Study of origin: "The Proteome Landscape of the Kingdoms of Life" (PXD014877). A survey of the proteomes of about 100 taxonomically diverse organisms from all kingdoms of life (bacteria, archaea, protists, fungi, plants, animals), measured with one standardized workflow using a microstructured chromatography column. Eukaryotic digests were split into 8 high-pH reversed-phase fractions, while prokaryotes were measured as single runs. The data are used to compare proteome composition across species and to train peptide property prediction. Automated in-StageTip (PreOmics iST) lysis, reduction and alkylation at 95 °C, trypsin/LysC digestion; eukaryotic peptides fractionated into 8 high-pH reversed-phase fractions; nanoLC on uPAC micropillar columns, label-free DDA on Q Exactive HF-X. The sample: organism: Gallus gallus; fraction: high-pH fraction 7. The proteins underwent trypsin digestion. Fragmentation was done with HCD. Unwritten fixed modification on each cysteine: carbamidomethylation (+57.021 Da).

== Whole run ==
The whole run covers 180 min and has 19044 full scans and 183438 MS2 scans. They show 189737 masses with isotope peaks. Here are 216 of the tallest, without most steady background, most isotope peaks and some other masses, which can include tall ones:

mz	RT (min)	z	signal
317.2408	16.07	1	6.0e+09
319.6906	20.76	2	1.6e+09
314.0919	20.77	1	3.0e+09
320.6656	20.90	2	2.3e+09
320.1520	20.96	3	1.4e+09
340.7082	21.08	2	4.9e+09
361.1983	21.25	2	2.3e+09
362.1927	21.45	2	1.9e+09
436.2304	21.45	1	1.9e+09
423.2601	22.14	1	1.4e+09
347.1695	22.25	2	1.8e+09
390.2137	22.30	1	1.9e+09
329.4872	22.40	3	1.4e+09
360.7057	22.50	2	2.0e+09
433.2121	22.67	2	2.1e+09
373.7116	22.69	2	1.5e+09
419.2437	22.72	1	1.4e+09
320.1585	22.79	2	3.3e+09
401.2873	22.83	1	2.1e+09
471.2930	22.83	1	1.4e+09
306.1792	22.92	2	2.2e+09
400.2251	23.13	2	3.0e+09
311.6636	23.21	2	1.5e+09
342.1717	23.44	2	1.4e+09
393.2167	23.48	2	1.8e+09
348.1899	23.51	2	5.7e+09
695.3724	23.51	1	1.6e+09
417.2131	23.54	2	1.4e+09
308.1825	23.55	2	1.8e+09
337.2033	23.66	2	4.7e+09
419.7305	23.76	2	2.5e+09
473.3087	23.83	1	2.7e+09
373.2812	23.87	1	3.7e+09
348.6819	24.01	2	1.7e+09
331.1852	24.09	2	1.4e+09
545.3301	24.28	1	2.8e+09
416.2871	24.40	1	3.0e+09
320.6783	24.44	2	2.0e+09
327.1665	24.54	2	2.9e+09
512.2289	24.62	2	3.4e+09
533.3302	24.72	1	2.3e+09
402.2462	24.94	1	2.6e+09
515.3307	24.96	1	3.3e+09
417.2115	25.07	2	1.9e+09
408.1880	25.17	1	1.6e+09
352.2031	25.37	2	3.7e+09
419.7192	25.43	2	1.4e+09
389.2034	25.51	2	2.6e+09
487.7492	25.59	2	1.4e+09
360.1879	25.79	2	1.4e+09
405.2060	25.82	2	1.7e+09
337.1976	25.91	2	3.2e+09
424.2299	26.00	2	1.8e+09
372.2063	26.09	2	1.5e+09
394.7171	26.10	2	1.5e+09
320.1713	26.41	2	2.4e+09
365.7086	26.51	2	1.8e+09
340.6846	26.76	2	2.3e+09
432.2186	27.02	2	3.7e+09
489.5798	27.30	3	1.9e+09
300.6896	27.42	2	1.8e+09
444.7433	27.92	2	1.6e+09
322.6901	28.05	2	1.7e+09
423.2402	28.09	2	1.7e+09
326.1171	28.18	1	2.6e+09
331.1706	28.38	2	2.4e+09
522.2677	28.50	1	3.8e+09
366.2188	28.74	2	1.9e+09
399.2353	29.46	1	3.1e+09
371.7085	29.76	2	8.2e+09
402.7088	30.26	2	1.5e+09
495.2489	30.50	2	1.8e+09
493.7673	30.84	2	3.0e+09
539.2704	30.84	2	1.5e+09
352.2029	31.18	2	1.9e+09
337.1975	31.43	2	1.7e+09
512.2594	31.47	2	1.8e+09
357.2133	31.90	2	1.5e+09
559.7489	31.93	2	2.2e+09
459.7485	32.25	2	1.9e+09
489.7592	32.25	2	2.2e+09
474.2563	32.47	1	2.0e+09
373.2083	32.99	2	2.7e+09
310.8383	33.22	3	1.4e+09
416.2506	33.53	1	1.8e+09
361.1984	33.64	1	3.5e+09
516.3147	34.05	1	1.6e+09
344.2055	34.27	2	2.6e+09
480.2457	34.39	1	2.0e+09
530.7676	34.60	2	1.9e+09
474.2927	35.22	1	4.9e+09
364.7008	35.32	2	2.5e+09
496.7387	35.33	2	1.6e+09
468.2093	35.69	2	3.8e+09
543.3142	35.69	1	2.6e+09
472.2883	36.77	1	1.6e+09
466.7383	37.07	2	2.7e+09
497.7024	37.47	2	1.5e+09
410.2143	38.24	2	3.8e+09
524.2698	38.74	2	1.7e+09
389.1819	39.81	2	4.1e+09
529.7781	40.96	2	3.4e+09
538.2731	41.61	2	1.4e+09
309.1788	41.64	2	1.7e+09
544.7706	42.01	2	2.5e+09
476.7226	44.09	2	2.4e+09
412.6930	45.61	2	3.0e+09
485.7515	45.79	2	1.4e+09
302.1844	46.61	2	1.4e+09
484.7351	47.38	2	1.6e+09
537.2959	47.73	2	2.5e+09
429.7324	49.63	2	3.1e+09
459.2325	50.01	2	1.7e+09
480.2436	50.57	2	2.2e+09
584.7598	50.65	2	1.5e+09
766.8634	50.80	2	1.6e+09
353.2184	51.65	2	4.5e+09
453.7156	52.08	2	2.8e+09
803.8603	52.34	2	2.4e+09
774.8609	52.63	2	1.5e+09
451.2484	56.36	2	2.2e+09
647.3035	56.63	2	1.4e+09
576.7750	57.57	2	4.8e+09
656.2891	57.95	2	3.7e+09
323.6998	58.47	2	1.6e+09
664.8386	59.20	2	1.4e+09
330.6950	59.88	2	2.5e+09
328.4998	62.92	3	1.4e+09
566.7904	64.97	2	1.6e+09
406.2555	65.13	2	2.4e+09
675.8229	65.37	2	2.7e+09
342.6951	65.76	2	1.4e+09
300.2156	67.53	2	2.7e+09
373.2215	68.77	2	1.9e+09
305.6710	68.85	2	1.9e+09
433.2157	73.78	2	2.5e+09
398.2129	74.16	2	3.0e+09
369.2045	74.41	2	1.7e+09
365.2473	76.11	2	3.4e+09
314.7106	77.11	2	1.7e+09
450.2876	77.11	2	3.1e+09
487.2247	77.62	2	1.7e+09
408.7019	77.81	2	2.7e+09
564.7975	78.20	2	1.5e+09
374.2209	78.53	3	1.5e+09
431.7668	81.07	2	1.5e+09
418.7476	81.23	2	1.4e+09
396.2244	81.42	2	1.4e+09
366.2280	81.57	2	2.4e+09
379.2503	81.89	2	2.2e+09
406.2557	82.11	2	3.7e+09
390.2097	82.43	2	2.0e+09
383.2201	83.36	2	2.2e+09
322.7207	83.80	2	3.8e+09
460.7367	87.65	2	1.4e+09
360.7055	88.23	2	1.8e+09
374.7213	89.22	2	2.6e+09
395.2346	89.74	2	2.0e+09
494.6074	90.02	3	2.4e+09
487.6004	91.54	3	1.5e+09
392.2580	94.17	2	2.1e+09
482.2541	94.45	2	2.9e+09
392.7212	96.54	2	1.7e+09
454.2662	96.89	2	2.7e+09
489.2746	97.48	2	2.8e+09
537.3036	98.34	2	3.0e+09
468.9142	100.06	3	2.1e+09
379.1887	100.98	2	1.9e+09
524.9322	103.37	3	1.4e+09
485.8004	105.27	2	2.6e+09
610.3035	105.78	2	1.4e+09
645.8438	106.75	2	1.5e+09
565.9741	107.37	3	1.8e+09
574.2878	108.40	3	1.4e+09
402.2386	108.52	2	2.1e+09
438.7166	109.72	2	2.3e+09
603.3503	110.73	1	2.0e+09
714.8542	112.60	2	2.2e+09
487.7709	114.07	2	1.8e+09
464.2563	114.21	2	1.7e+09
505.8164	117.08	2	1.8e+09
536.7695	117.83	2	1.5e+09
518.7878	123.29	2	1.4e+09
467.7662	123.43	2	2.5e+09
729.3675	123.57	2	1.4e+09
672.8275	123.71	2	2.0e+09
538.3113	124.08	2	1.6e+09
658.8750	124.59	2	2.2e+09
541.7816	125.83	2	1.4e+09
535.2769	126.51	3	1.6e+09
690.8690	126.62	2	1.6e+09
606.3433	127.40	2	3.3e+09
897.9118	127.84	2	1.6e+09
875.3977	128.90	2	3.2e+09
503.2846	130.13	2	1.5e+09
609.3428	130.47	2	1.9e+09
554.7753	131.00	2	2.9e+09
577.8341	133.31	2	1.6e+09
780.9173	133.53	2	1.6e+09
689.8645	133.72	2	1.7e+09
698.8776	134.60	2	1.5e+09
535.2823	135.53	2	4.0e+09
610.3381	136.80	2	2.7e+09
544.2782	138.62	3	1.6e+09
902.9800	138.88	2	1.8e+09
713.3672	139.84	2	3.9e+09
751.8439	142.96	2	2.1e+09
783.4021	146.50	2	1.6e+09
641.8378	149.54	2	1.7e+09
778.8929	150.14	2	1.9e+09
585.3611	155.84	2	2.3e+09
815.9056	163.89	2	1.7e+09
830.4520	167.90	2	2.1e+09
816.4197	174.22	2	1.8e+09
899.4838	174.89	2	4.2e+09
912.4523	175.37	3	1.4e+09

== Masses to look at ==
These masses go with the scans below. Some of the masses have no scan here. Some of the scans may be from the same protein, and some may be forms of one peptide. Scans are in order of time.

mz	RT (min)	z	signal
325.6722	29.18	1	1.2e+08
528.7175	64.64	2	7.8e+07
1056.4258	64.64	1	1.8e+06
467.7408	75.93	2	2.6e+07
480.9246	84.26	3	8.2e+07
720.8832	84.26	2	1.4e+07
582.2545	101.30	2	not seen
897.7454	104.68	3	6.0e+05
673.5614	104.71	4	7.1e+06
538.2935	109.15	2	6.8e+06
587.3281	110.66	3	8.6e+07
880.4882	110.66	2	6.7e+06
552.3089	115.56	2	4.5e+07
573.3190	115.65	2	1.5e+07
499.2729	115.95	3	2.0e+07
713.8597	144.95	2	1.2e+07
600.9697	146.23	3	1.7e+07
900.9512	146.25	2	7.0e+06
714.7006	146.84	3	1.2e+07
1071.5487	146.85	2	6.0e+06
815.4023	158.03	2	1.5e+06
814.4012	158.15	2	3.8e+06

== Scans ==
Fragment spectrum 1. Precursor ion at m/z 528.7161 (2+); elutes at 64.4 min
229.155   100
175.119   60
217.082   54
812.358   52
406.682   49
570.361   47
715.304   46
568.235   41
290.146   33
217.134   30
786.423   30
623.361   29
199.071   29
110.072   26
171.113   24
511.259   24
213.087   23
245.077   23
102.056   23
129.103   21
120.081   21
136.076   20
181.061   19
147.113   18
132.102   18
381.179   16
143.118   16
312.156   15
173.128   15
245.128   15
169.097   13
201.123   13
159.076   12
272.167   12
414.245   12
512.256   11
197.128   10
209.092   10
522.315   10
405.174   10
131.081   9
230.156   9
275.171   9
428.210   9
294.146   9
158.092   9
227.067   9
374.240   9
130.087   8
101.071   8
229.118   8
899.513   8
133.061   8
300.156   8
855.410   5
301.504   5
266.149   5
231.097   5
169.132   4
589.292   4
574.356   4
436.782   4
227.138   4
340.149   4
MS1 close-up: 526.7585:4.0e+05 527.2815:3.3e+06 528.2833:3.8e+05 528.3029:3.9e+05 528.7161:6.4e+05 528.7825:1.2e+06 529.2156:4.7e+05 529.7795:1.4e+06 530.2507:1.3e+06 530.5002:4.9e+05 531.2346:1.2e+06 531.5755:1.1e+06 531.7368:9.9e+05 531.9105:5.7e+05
Candidate: DEPFYDDR, probability 99%
Ion assignments:
175.119,y1
217.082,a2
812.358,y6
406.682,y6(2+)
715.304,y5
568.235,y4
290.146,y2
245.077,b2
102.056,imm E
120.081,imm F
136.076,imm Y
405.174,y3
158.092,y1-NH3
227.067,b2-H2O

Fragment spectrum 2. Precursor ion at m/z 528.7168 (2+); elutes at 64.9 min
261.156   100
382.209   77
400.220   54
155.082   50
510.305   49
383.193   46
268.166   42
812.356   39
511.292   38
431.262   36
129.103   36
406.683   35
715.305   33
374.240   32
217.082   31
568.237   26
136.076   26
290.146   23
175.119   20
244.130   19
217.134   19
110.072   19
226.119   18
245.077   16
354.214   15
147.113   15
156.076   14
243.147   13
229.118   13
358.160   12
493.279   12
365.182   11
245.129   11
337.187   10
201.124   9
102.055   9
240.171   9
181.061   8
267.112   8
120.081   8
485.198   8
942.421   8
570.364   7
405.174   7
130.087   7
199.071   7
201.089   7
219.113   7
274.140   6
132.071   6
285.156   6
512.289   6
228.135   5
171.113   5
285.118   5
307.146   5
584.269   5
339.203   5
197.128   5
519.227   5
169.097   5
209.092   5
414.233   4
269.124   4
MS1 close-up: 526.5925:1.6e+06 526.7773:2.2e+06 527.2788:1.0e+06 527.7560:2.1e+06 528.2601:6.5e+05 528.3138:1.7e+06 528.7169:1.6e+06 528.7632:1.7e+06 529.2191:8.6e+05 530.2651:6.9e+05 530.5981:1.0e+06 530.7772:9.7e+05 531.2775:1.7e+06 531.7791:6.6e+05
The same precursor as scan 1. Shared peaks include that scan's b2, y1, y2, y3, y4, y5, y6 and y6(2+).
Candidate: DEPFYDDR, probability 99%
Ion assignments:
812.356,y6
406.683,y6(2+)
715.305,y5
217.082,a2
568.237,y4
136.076,imm Y
290.146,y2
175.119,y1
245.077,b2
358.160,y5(2+)
102.055,imm E
120.081,imm F
405.174,y3

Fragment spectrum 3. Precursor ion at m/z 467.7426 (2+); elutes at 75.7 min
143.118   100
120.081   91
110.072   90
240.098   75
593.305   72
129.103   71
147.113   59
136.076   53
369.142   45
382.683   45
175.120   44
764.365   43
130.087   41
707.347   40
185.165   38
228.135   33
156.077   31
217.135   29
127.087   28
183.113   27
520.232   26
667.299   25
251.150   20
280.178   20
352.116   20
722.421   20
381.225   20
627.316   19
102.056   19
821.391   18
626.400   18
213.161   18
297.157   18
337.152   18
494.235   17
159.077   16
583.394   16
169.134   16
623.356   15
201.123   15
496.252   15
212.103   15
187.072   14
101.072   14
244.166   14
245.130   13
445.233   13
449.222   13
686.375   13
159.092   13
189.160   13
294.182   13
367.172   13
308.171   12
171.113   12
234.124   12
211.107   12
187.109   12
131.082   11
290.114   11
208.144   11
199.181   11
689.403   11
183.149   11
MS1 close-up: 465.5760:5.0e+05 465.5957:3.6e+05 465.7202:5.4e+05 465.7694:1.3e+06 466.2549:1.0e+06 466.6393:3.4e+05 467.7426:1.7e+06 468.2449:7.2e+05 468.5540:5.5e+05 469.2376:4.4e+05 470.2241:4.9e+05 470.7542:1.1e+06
Candidate: LNNPFSSR, probability 99%
Ion assignments:
120.081,imm F
593.305,y5
175.120,y1
707.347,y6
228.135,b2
821.391,y7
297.157,y5(2+)
496.252,y4
211.107,b2-NH3

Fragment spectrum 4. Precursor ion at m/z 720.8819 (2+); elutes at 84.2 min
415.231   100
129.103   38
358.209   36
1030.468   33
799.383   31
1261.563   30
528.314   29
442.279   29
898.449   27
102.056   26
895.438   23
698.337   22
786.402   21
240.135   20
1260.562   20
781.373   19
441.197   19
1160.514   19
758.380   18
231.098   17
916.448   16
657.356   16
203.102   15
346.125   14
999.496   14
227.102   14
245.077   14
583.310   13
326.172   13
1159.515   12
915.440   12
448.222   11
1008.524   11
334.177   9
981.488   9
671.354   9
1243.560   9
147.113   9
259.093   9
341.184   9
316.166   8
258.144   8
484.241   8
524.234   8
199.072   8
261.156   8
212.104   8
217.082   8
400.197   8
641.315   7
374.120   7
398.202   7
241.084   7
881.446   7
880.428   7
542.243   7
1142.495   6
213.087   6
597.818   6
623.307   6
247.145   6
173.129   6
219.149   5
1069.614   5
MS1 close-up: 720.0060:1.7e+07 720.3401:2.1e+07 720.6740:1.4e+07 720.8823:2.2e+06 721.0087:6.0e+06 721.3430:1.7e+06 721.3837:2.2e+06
Candidate: VFSVIHSNDPVAR, probability 99%
Ion assignments:
415.231,b4-H2O
528.314,b5-H2O
442.279,y4
895.438,y8
758.380,y7
999.496,b9
448.222,y8(2+)
1008.524,y9
334.177,b3
981.488,b9-H2O
671.354,y6
316.166,b3-H2O
597.818,y11(2+)
247.145,b2
219.149,a2

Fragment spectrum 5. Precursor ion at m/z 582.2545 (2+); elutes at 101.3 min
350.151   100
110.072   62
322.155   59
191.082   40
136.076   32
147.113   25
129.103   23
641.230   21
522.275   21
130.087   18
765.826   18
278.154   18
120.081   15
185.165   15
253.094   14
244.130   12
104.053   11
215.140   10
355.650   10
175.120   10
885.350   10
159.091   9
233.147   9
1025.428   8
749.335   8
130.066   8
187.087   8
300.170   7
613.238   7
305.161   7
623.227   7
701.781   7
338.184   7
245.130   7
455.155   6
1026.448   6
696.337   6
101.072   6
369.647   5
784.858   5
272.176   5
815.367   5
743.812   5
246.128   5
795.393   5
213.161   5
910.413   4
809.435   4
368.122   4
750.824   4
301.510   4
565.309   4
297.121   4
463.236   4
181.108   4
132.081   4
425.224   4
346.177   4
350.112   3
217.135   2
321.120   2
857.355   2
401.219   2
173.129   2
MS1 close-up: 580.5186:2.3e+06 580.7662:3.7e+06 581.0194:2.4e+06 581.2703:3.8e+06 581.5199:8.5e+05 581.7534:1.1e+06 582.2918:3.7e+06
Candidate: HDDSWPFMK selected as M+1, probability 99%
Ion assignments:
110.072,imm H
147.113,y1
129.103,y1-H2O
641.230,b5
522.275,y4
130.087,y1-NH3
278.154,y2
120.081,imm F
253.094,b2
104.053,imm M
885.350,b7
159.091,imm W
1025.428,y8
613.238,a5
623.227,b5-H2O
455.155,b4
369.647,b6(2+)
795.393,y6
910.413,y7
368.122,b3
425.224,y3
350.112,b3-H2O
321.120,b5(2+)
857.355,a7

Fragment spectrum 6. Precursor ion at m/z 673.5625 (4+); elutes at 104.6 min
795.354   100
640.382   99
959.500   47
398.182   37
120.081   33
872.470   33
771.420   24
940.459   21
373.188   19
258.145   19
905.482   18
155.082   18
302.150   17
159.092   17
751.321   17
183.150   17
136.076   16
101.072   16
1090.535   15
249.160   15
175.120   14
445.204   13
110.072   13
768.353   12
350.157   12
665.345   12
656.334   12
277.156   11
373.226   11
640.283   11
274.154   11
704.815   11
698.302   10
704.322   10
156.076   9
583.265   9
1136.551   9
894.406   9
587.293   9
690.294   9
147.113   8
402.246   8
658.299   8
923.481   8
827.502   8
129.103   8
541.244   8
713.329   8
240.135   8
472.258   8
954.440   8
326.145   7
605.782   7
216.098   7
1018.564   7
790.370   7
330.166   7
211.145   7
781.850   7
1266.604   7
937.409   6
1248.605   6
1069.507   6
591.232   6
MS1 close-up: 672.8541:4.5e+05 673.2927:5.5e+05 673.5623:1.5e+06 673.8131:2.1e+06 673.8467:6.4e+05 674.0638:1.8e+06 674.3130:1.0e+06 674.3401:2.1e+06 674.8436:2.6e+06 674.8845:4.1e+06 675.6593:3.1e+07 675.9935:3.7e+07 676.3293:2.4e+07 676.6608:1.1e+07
Candidate: QAGM(ox)HGAVWQQSQPGFAVPGYQHGH, probability 90%
Ion assignments:
795.354,y7
398.182,y7(2+)
120.081,imm F
373.188,internal PGFA
302.150,internal PGF
159.092,imm W
751.321,b8-NH3
136.076,imm Y
101.072,a1
110.072,imm H
768.353,b8
350.157,y3
640.283,b12-H2O(2+)
704.815,b13-NH3(2+)
698.302,y6
704.322,b13-H2O(2+)
156.076,y1
583.265,internal PGYQH
894.406,y8
713.329,b13(2+)
472.258,internal PGFAV
954.440,b9
605.782,b11(2+)
790.370,b15(2+)
781.850,b15-NH3(2+)
1266.604,y12
937.409,b9-NH3

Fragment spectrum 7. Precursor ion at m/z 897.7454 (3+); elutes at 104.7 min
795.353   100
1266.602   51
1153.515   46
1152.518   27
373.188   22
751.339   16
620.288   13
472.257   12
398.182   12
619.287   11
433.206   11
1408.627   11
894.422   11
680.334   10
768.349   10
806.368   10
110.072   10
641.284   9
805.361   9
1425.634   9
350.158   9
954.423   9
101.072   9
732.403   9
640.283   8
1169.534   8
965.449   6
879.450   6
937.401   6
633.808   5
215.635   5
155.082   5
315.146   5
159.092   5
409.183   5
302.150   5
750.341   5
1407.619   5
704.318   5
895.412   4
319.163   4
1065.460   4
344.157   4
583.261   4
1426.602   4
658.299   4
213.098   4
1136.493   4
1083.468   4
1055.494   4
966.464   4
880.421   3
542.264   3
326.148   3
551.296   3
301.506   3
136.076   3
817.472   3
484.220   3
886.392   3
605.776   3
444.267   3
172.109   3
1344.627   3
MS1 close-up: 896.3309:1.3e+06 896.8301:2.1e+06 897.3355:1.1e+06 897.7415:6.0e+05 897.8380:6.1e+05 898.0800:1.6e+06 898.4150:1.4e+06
Same neutral mass as scan 6, in a different charge state and at about the same time. Shared peaks include scan 6's b8, b9, b11(2+), y3, y7, y7(2+), y8 and y12.
Candidate: QAGM(ox)HGAVWQQSQPGFAVPGYQHGH, probability 90%
Ion assignments:
795.353,y7
1266.602,y12
1152.518,y11-NH3
373.188,internal PGFA
472.257,internal PGFAV
398.182,y7(2+)
1408.627,b13-NH3
894.422,y8
768.349,b8
110.072,imm H
641.284,y5
1425.634,b13
350.158,y3
954.423,b9
101.072,a1
640.283,b12-H2O(2+)
1169.534,y11
965.449,y9
937.401,b9-NH3
633.808,y12(2+)
155.082,internal PG
315.146,internal WQ
159.092,imm W
302.150,internal PGF
750.341,b8-H2O
1407.619,b13-H2O
704.318,b13-H2O(2+)
1065.460,b10-NH3
344.157,internal QQS
583.261,internal PGYQH
213.098,y2
326.148,internal QQS-H2O
136.076,imm Y
605.776,b11(2+)
172.109,a2

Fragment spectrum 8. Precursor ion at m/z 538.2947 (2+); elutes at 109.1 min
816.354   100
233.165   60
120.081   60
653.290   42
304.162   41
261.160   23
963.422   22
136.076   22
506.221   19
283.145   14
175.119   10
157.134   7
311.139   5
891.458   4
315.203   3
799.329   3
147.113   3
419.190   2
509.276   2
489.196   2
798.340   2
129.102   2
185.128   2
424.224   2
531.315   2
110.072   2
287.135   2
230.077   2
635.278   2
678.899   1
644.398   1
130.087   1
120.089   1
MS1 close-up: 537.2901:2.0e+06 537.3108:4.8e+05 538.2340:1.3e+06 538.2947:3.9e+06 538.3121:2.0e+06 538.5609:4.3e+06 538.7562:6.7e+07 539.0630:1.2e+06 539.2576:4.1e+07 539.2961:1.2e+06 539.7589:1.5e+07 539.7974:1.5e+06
Candidate: ALSCIAEALK, probability 75%; alternatively none of these, probability 25%
Ion assignments:
157.134,a2
891.458,y8
147.113,y1
129.102,y1-H2O
185.128,b2
531.315,y5
644.398,y6
130.087,y1-NH3

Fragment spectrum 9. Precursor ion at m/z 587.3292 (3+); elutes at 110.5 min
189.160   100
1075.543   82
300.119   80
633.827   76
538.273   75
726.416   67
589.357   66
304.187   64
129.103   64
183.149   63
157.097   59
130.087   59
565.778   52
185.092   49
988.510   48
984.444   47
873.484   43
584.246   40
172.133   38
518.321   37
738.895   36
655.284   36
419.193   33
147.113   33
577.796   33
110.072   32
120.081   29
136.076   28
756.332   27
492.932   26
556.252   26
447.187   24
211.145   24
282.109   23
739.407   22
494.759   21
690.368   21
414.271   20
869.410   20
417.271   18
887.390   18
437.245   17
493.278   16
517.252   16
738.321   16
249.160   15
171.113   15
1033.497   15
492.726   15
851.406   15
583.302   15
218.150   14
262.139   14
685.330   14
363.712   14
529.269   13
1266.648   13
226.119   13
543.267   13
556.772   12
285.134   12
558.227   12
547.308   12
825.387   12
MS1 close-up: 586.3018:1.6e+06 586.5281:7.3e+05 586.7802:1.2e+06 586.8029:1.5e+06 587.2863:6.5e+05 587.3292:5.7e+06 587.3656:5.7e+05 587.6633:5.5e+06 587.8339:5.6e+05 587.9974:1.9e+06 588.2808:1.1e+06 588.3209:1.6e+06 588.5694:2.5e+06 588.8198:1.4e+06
Candidate: LGLPITSGNVDHAAPVAK, probability 90%
Ion assignments:
633.827,y13(2+)
129.103,y1-H2O
130.087,y1-NH3
738.895,y15(2+)
147.113,y1
110.072,imm H
492.932,y15(3+)
690.368,y14(2+)
414.271,y4
171.113,b2
583.302,y12(2+)
218.150,y2
1266.648,y13

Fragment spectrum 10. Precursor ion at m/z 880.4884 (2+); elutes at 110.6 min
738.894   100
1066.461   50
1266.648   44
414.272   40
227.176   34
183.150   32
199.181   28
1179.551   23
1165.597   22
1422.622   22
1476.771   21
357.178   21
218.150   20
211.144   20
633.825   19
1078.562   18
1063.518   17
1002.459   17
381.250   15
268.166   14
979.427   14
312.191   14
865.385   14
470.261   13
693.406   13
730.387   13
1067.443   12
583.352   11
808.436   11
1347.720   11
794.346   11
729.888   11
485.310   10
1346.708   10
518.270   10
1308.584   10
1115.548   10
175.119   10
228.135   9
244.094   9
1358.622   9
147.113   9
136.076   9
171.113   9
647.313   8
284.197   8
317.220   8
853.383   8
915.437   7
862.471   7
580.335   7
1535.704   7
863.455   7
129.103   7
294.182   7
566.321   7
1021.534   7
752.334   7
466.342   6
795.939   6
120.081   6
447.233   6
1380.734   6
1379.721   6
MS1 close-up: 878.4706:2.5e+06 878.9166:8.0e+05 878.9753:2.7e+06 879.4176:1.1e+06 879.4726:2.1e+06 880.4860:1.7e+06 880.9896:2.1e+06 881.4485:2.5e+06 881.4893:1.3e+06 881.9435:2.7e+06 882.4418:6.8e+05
Same neutral mass as scan 9, at another charge and at about the same time. Recurring here: scan 9's b2, y1, y2, y4, y13, y13(2+) and y15(2+).
Candidate: LGLPITSGNVDHAAPVAK, probability 99%
Ion assignments:
738.894,y15(2+)
1266.648,y13
414.272,y4
183.150,internal LP-CO
1165.597,y12
1476.771,y15
218.150,y2
211.144,internal LP
633.825,y13(2+)
1078.562,y11
381.250,b4
268.166,internal GLP
312.191,internal PIT
693.406,y7
730.387,y15-NH3(2+)
808.436,y8
1347.720,b14+i
729.888,y15-H2O(2+)
485.310,y5
1346.708,b14
147.113,y1
171.113,b2
284.197,b3
317.220,y3
129.103,y1-H2O
294.182,internal PIT-H2O
1021.534,y10
1380.734,y14+i
1379.721,y14

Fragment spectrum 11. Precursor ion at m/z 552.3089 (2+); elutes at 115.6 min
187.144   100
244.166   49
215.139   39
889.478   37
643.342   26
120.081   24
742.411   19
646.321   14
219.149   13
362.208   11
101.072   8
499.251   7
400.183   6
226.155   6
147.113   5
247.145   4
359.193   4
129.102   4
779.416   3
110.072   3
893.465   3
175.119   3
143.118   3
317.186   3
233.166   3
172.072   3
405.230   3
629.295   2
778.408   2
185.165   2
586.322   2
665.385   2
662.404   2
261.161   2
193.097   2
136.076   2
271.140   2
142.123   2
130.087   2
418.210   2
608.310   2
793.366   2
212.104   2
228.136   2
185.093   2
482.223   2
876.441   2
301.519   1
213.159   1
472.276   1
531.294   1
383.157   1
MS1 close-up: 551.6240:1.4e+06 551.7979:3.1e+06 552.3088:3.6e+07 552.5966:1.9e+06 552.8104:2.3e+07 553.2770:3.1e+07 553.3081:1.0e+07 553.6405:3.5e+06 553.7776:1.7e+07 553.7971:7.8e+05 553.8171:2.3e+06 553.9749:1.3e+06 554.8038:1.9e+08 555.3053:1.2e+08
Candidate: TLFVGNLDPK, probability 99%
Ion assignments:
187.144,a2
244.166,y2
215.139,b2
889.478,y8
643.342,y6
120.081,imm F
742.411,y7
219.149,internal FV-CO
362.208,b3
400.183,internal GNLD
226.155,y2-H2O
147.113,y1
247.145,internal FV
359.193,y3
129.102,y1-H2O
233.166,internal LF-CO
172.072,internal GN
586.322,y5
261.161,internal LF
271.140,internal VGN
130.087,y1-NH3
418.210,internal FVGN
228.136,internal NL
472.276,y4

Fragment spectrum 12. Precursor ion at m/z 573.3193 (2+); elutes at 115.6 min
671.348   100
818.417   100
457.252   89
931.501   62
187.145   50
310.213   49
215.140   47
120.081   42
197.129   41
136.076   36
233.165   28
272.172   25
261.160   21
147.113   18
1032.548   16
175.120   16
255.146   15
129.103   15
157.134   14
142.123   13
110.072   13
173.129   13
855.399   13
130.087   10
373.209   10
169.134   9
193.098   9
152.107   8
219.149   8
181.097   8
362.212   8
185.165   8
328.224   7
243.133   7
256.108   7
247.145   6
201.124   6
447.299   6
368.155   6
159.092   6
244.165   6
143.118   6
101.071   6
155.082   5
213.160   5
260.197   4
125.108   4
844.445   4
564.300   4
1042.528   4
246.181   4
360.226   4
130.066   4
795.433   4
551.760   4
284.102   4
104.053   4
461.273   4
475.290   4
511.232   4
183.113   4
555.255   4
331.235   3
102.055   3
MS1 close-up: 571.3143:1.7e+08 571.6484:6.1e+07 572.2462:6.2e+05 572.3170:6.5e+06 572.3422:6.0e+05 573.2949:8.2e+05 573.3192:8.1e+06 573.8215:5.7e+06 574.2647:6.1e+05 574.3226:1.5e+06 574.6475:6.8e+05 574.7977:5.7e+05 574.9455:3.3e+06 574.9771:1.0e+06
Candidate: not identified

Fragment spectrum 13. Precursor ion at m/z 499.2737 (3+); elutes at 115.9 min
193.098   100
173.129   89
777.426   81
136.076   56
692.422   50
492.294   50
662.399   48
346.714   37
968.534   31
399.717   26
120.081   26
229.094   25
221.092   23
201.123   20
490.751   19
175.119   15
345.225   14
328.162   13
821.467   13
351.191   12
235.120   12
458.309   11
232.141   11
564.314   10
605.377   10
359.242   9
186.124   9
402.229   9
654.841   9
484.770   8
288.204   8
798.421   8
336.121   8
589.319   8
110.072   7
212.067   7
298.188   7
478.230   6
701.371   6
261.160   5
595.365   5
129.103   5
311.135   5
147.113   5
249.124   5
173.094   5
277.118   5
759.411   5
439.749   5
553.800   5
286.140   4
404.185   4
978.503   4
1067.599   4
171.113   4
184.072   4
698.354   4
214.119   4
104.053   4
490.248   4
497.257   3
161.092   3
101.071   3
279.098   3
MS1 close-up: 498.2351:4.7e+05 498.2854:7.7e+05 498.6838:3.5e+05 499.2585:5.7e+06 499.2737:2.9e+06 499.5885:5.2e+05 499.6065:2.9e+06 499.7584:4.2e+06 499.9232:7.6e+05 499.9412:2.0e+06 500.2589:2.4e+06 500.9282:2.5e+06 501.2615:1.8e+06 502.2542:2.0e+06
Candidate: SLNNVFEPHVAIR, probability 99%
Ion assignments:
173.129,a2
692.422,y6
346.714,y6(2+)
968.534,y8
120.081,imm F
201.123,b2
175.119,y1
328.162,internal NNV
821.467,y7
458.309,y4
359.242,y3
402.229,y7-H2O(2+)
484.770,y8(2+)
288.204,y2
110.072,imm H
298.188,y5(2+)
595.365,y5
1067.599,y9

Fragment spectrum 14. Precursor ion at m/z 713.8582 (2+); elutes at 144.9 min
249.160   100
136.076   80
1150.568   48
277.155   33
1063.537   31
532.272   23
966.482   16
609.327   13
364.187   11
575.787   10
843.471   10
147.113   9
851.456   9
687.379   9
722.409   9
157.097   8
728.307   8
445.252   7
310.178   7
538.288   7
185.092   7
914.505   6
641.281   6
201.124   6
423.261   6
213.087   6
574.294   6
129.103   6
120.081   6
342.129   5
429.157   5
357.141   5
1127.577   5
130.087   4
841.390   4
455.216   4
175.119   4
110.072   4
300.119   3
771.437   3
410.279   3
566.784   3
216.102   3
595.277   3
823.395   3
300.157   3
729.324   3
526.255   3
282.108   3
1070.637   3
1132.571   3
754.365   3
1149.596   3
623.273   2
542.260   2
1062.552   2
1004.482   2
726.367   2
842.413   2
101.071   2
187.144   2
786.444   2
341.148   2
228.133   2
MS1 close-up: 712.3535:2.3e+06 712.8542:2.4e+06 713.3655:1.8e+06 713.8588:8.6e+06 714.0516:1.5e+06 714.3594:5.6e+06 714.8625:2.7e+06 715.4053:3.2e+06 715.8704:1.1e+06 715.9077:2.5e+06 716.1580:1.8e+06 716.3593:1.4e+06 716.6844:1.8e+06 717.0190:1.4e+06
Candidate: YISPDELADLYK, probability 99%
Ion assignments:
249.160,a2
136.076,imm Y
1150.568,y10
277.155,b2
1063.537,y9
532.272,y9(2+)
966.482,y8
609.327,y5
364.187,b3
575.787,y10(2+)
147.113,y1
851.456,y7
722.409,y6
157.097,internal SP-CO
310.178,y2
538.288,y4
185.092,internal SP
641.281,internal PDELAD
201.124,internal IS
423.261,y3
213.087,internal PD
129.103,y1-H2O
342.129,internal PDE
130.087,y1-NH3
455.216,internal PDEL
300.119,internal SPD
566.784,y10-H2O(2+)
300.157,internal LAD
526.255,internal PDELA
282.108,internal SPD-H2O
1132.571,y10-H2O
Further peaks fit a co-eluting peptide: KPALPYTPGSDVAGVIEGVGGR (3+), giving y1 175.119, b4 410.279, y5 445.252, y6 574.294, y7 687.379, y9 843.471, y10 914.505, b11 1127.577

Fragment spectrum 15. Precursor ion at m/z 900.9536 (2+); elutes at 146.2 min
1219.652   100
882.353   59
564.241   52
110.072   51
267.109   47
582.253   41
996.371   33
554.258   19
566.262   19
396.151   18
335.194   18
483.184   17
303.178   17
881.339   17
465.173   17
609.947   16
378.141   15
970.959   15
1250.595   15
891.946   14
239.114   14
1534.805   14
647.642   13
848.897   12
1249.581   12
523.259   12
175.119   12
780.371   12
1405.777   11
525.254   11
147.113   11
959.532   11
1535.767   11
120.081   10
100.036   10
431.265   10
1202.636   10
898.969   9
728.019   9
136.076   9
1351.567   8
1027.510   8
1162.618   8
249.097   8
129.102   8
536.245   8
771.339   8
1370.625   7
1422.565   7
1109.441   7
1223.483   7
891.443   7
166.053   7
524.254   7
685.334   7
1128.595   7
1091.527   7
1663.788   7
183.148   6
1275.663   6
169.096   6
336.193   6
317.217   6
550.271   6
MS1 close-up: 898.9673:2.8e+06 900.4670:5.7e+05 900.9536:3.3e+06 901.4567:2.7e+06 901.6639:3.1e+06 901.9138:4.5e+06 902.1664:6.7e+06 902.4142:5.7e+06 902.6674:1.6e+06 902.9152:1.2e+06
Candidate: HEESVPYGMNLLNGIK, probability 99%
Ion assignments:
1219.652,y11
564.241,b5-H2O
110.072,imm H
267.109,b2
582.253,b5
554.258,a5
396.151,b3
483.184,b4
465.173,b4-H2O
378.141,b3-H2O
891.946,parent-H2O(2+)
239.114,a2
1534.805,y14
1405.777,y13
147.113,y1
959.532,y9
431.265,y4
1202.636,y11-NH3
136.076,imm Y
249.097,b2-H2O
129.102,y1-H2O
1370.625,b12
317.217,y3

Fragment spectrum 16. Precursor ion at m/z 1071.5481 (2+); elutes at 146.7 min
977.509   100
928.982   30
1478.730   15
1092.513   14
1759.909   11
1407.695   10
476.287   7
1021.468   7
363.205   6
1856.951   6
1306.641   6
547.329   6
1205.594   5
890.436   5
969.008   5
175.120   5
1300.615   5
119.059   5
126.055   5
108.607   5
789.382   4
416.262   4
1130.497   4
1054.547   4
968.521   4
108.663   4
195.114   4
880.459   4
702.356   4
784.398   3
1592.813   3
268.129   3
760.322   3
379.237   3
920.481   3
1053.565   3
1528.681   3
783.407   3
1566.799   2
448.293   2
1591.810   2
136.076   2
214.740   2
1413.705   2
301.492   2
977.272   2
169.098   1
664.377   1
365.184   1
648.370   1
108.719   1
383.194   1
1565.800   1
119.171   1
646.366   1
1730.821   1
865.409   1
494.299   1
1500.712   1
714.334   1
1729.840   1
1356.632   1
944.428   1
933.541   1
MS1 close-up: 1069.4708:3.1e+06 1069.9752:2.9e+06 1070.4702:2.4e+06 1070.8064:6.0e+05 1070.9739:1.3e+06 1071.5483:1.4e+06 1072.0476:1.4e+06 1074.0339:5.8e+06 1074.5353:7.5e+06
Candidate: TSPPPAIATTIAMTSGNDLQR, probability 99%
Ion assignments:
977.509,y19(2+)
928.982,y18(2+)
1478.730,y14
1092.513,y10
1759.909,y17
1407.695,y13
476.287,internal PPPAI
1021.468,y9
363.205,internal PPPA
1856.951,y18
1306.641,y12
547.329,internal PPPAIA
1205.594,y11
890.436,y8
175.120,y1
789.382,y7
416.262,y3
195.114,internal PP
880.459,y17(2+)
702.356,y6
1592.813,y15+i
268.129,b3-H2O
379.237,internal PPAI
1591.810,y15
169.098,internal PA
664.377,b7
365.184,b4-H2O
383.194,b4

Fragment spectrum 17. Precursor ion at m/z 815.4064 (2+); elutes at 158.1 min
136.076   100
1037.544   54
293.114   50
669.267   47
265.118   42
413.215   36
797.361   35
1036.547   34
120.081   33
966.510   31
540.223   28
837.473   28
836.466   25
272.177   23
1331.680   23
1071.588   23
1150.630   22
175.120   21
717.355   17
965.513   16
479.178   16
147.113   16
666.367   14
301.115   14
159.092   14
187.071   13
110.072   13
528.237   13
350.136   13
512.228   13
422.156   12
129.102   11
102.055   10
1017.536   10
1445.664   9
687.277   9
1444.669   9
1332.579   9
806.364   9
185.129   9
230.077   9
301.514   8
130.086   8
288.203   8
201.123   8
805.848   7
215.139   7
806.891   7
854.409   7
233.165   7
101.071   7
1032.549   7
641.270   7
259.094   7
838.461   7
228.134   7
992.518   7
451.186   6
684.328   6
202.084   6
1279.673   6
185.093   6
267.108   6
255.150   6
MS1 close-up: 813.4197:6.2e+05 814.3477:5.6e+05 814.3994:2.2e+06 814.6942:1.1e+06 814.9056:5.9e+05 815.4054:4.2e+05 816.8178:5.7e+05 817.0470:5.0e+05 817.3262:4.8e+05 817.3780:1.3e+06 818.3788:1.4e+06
Candidate: GEYEIAEGISSAVFR selected as M+2, probability 99%
Ion assignments:
136.076,imm Y
1037.544,y10+i
1036.547,y10
120.081,imm F
966.510,y9+i
837.473,y8+i
836.466,y8
175.120,y1
965.513,y9
479.178,b4
666.367,y6
187.071,b2
350.136,b3
422.156,internal EYE
102.055,imm E
451.186,a4

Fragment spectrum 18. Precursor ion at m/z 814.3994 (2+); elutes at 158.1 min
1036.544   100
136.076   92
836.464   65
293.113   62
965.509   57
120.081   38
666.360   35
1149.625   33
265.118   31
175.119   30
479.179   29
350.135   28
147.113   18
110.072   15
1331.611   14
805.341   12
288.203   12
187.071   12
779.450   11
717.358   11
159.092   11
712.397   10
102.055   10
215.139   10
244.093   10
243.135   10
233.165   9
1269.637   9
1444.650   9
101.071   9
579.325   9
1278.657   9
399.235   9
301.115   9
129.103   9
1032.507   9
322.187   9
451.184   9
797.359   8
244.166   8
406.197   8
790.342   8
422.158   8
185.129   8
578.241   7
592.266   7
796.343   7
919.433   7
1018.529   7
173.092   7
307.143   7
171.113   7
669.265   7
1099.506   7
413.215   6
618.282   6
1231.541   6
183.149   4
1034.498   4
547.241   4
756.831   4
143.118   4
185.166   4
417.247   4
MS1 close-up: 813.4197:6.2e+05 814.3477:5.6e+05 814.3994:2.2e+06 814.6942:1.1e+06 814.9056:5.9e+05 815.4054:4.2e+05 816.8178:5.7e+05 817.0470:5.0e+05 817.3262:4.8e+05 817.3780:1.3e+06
Candidate: GEYEIAEGISSAVFR, probability 99%
Ion assignments:
1036.544,y10
136.076,imm Y
836.464,y8
293.113,internal EY
965.509,y9
120.081,imm F
666.360,y6
1149.625,y11
265.118,internal EY-CO
175.119,y1
479.179,b4
350.135,b3
187.071,b2
779.450,y7
102.055,imm E
215.139,internal EI-CO
243.135,internal EI
579.325,y5
1278.657,y12
322.187,y2
451.184,a4
406.197,internal YEI
422.158,internal EYE
185.129,internal IA
592.266,b5
1018.529,y10-H2O
171.113,internal GI
143.118,internal GI-CO

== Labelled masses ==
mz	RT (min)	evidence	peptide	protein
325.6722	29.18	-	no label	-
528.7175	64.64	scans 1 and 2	DEPFYDDR	RNA-binding protein 7 (Q5ZLE3)
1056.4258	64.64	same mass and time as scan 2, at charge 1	DEPFYDDR	RNA-binding protein 7 (Q5ZLE3)
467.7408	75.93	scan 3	LNNPFSSR	BAZ1A
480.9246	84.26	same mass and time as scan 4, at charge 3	VFSVIHSNDPVAR	INTS7
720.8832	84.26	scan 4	VFSVIHSNDPVAR	INTS7
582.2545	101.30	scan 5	HDDSWPFMK selected as M+1	BAZ1A
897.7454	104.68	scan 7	QAGM(ox)HGAVWQQSQPGFAVPGYQHGH	RNA-binding protein 7 (Q5ZLE3)
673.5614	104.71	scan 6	QAGM(ox)HGAVWQQSQPGFAVPGYQHGH	RNA-binding protein 7 (Q5ZLE3)
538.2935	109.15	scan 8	ALSCIAEALK (uncertain)	INTS7, if the peptide is right
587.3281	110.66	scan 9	LGLPITSGNVDHAAPVAK	BAZ1A
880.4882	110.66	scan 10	LGLPITSGNVDHAAPVAK	BAZ1A
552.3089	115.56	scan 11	TLFVGNLDPK	RNA-binding protein 7 (Q5ZLE3)
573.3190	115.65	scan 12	no label	-
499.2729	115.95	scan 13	SLNNVFEPHVAIR	Small ribosomal subunit protein uS2m (Q5ZKC2)
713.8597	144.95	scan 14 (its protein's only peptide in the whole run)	YISPDELADLYK	eno1b (rests on one peptide)
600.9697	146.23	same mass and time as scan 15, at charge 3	HEESVPYGMNLLNGIK	RNA-binding protein 7 (Q5ZLE3)
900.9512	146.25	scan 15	HEESVPYGMNLLNGIK	RNA-binding protein 7 (Q5ZLE3)
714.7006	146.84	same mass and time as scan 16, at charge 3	TSPPPAIATTIAMTSGNDLQR	INTS7
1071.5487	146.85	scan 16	TSPPPAIATTIAMTSGNDLQR	INTS7
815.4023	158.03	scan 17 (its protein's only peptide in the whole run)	GEYEIAEGISSAVFR selected as M+2	KCTD20 (rests on one peptide)
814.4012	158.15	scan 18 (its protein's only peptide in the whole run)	GEYEIAEGISSAVFR	KCTD20 (rests on one peptide)

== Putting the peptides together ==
- Scans 1, 2, 6, 7, 11 and 15: 4 peptides of RNA-binding protein 7 (RCJMB04_6j1, Q5ZLE3). These scans cover residues 11-20, 59-74, 147-171 and 246-253 of its 279 residues.
- Scans 3, 5, 9 and 10: 3 peptides of Bromodomain adjacent to zinc finger domain protein 1A (BAZ1A, A0A8V0XR86). These scans cover residues 1282-1289, 1457-1465 and 1542-1559 of its 1563 residues.
- Scans 4 and 16: 2 peptides of Integrator complex subunit 7 (INTS7, Q5ZL91). These scans cover residues 106-118 and 642-662 of its 961 residues. Scan 8 may belong here too.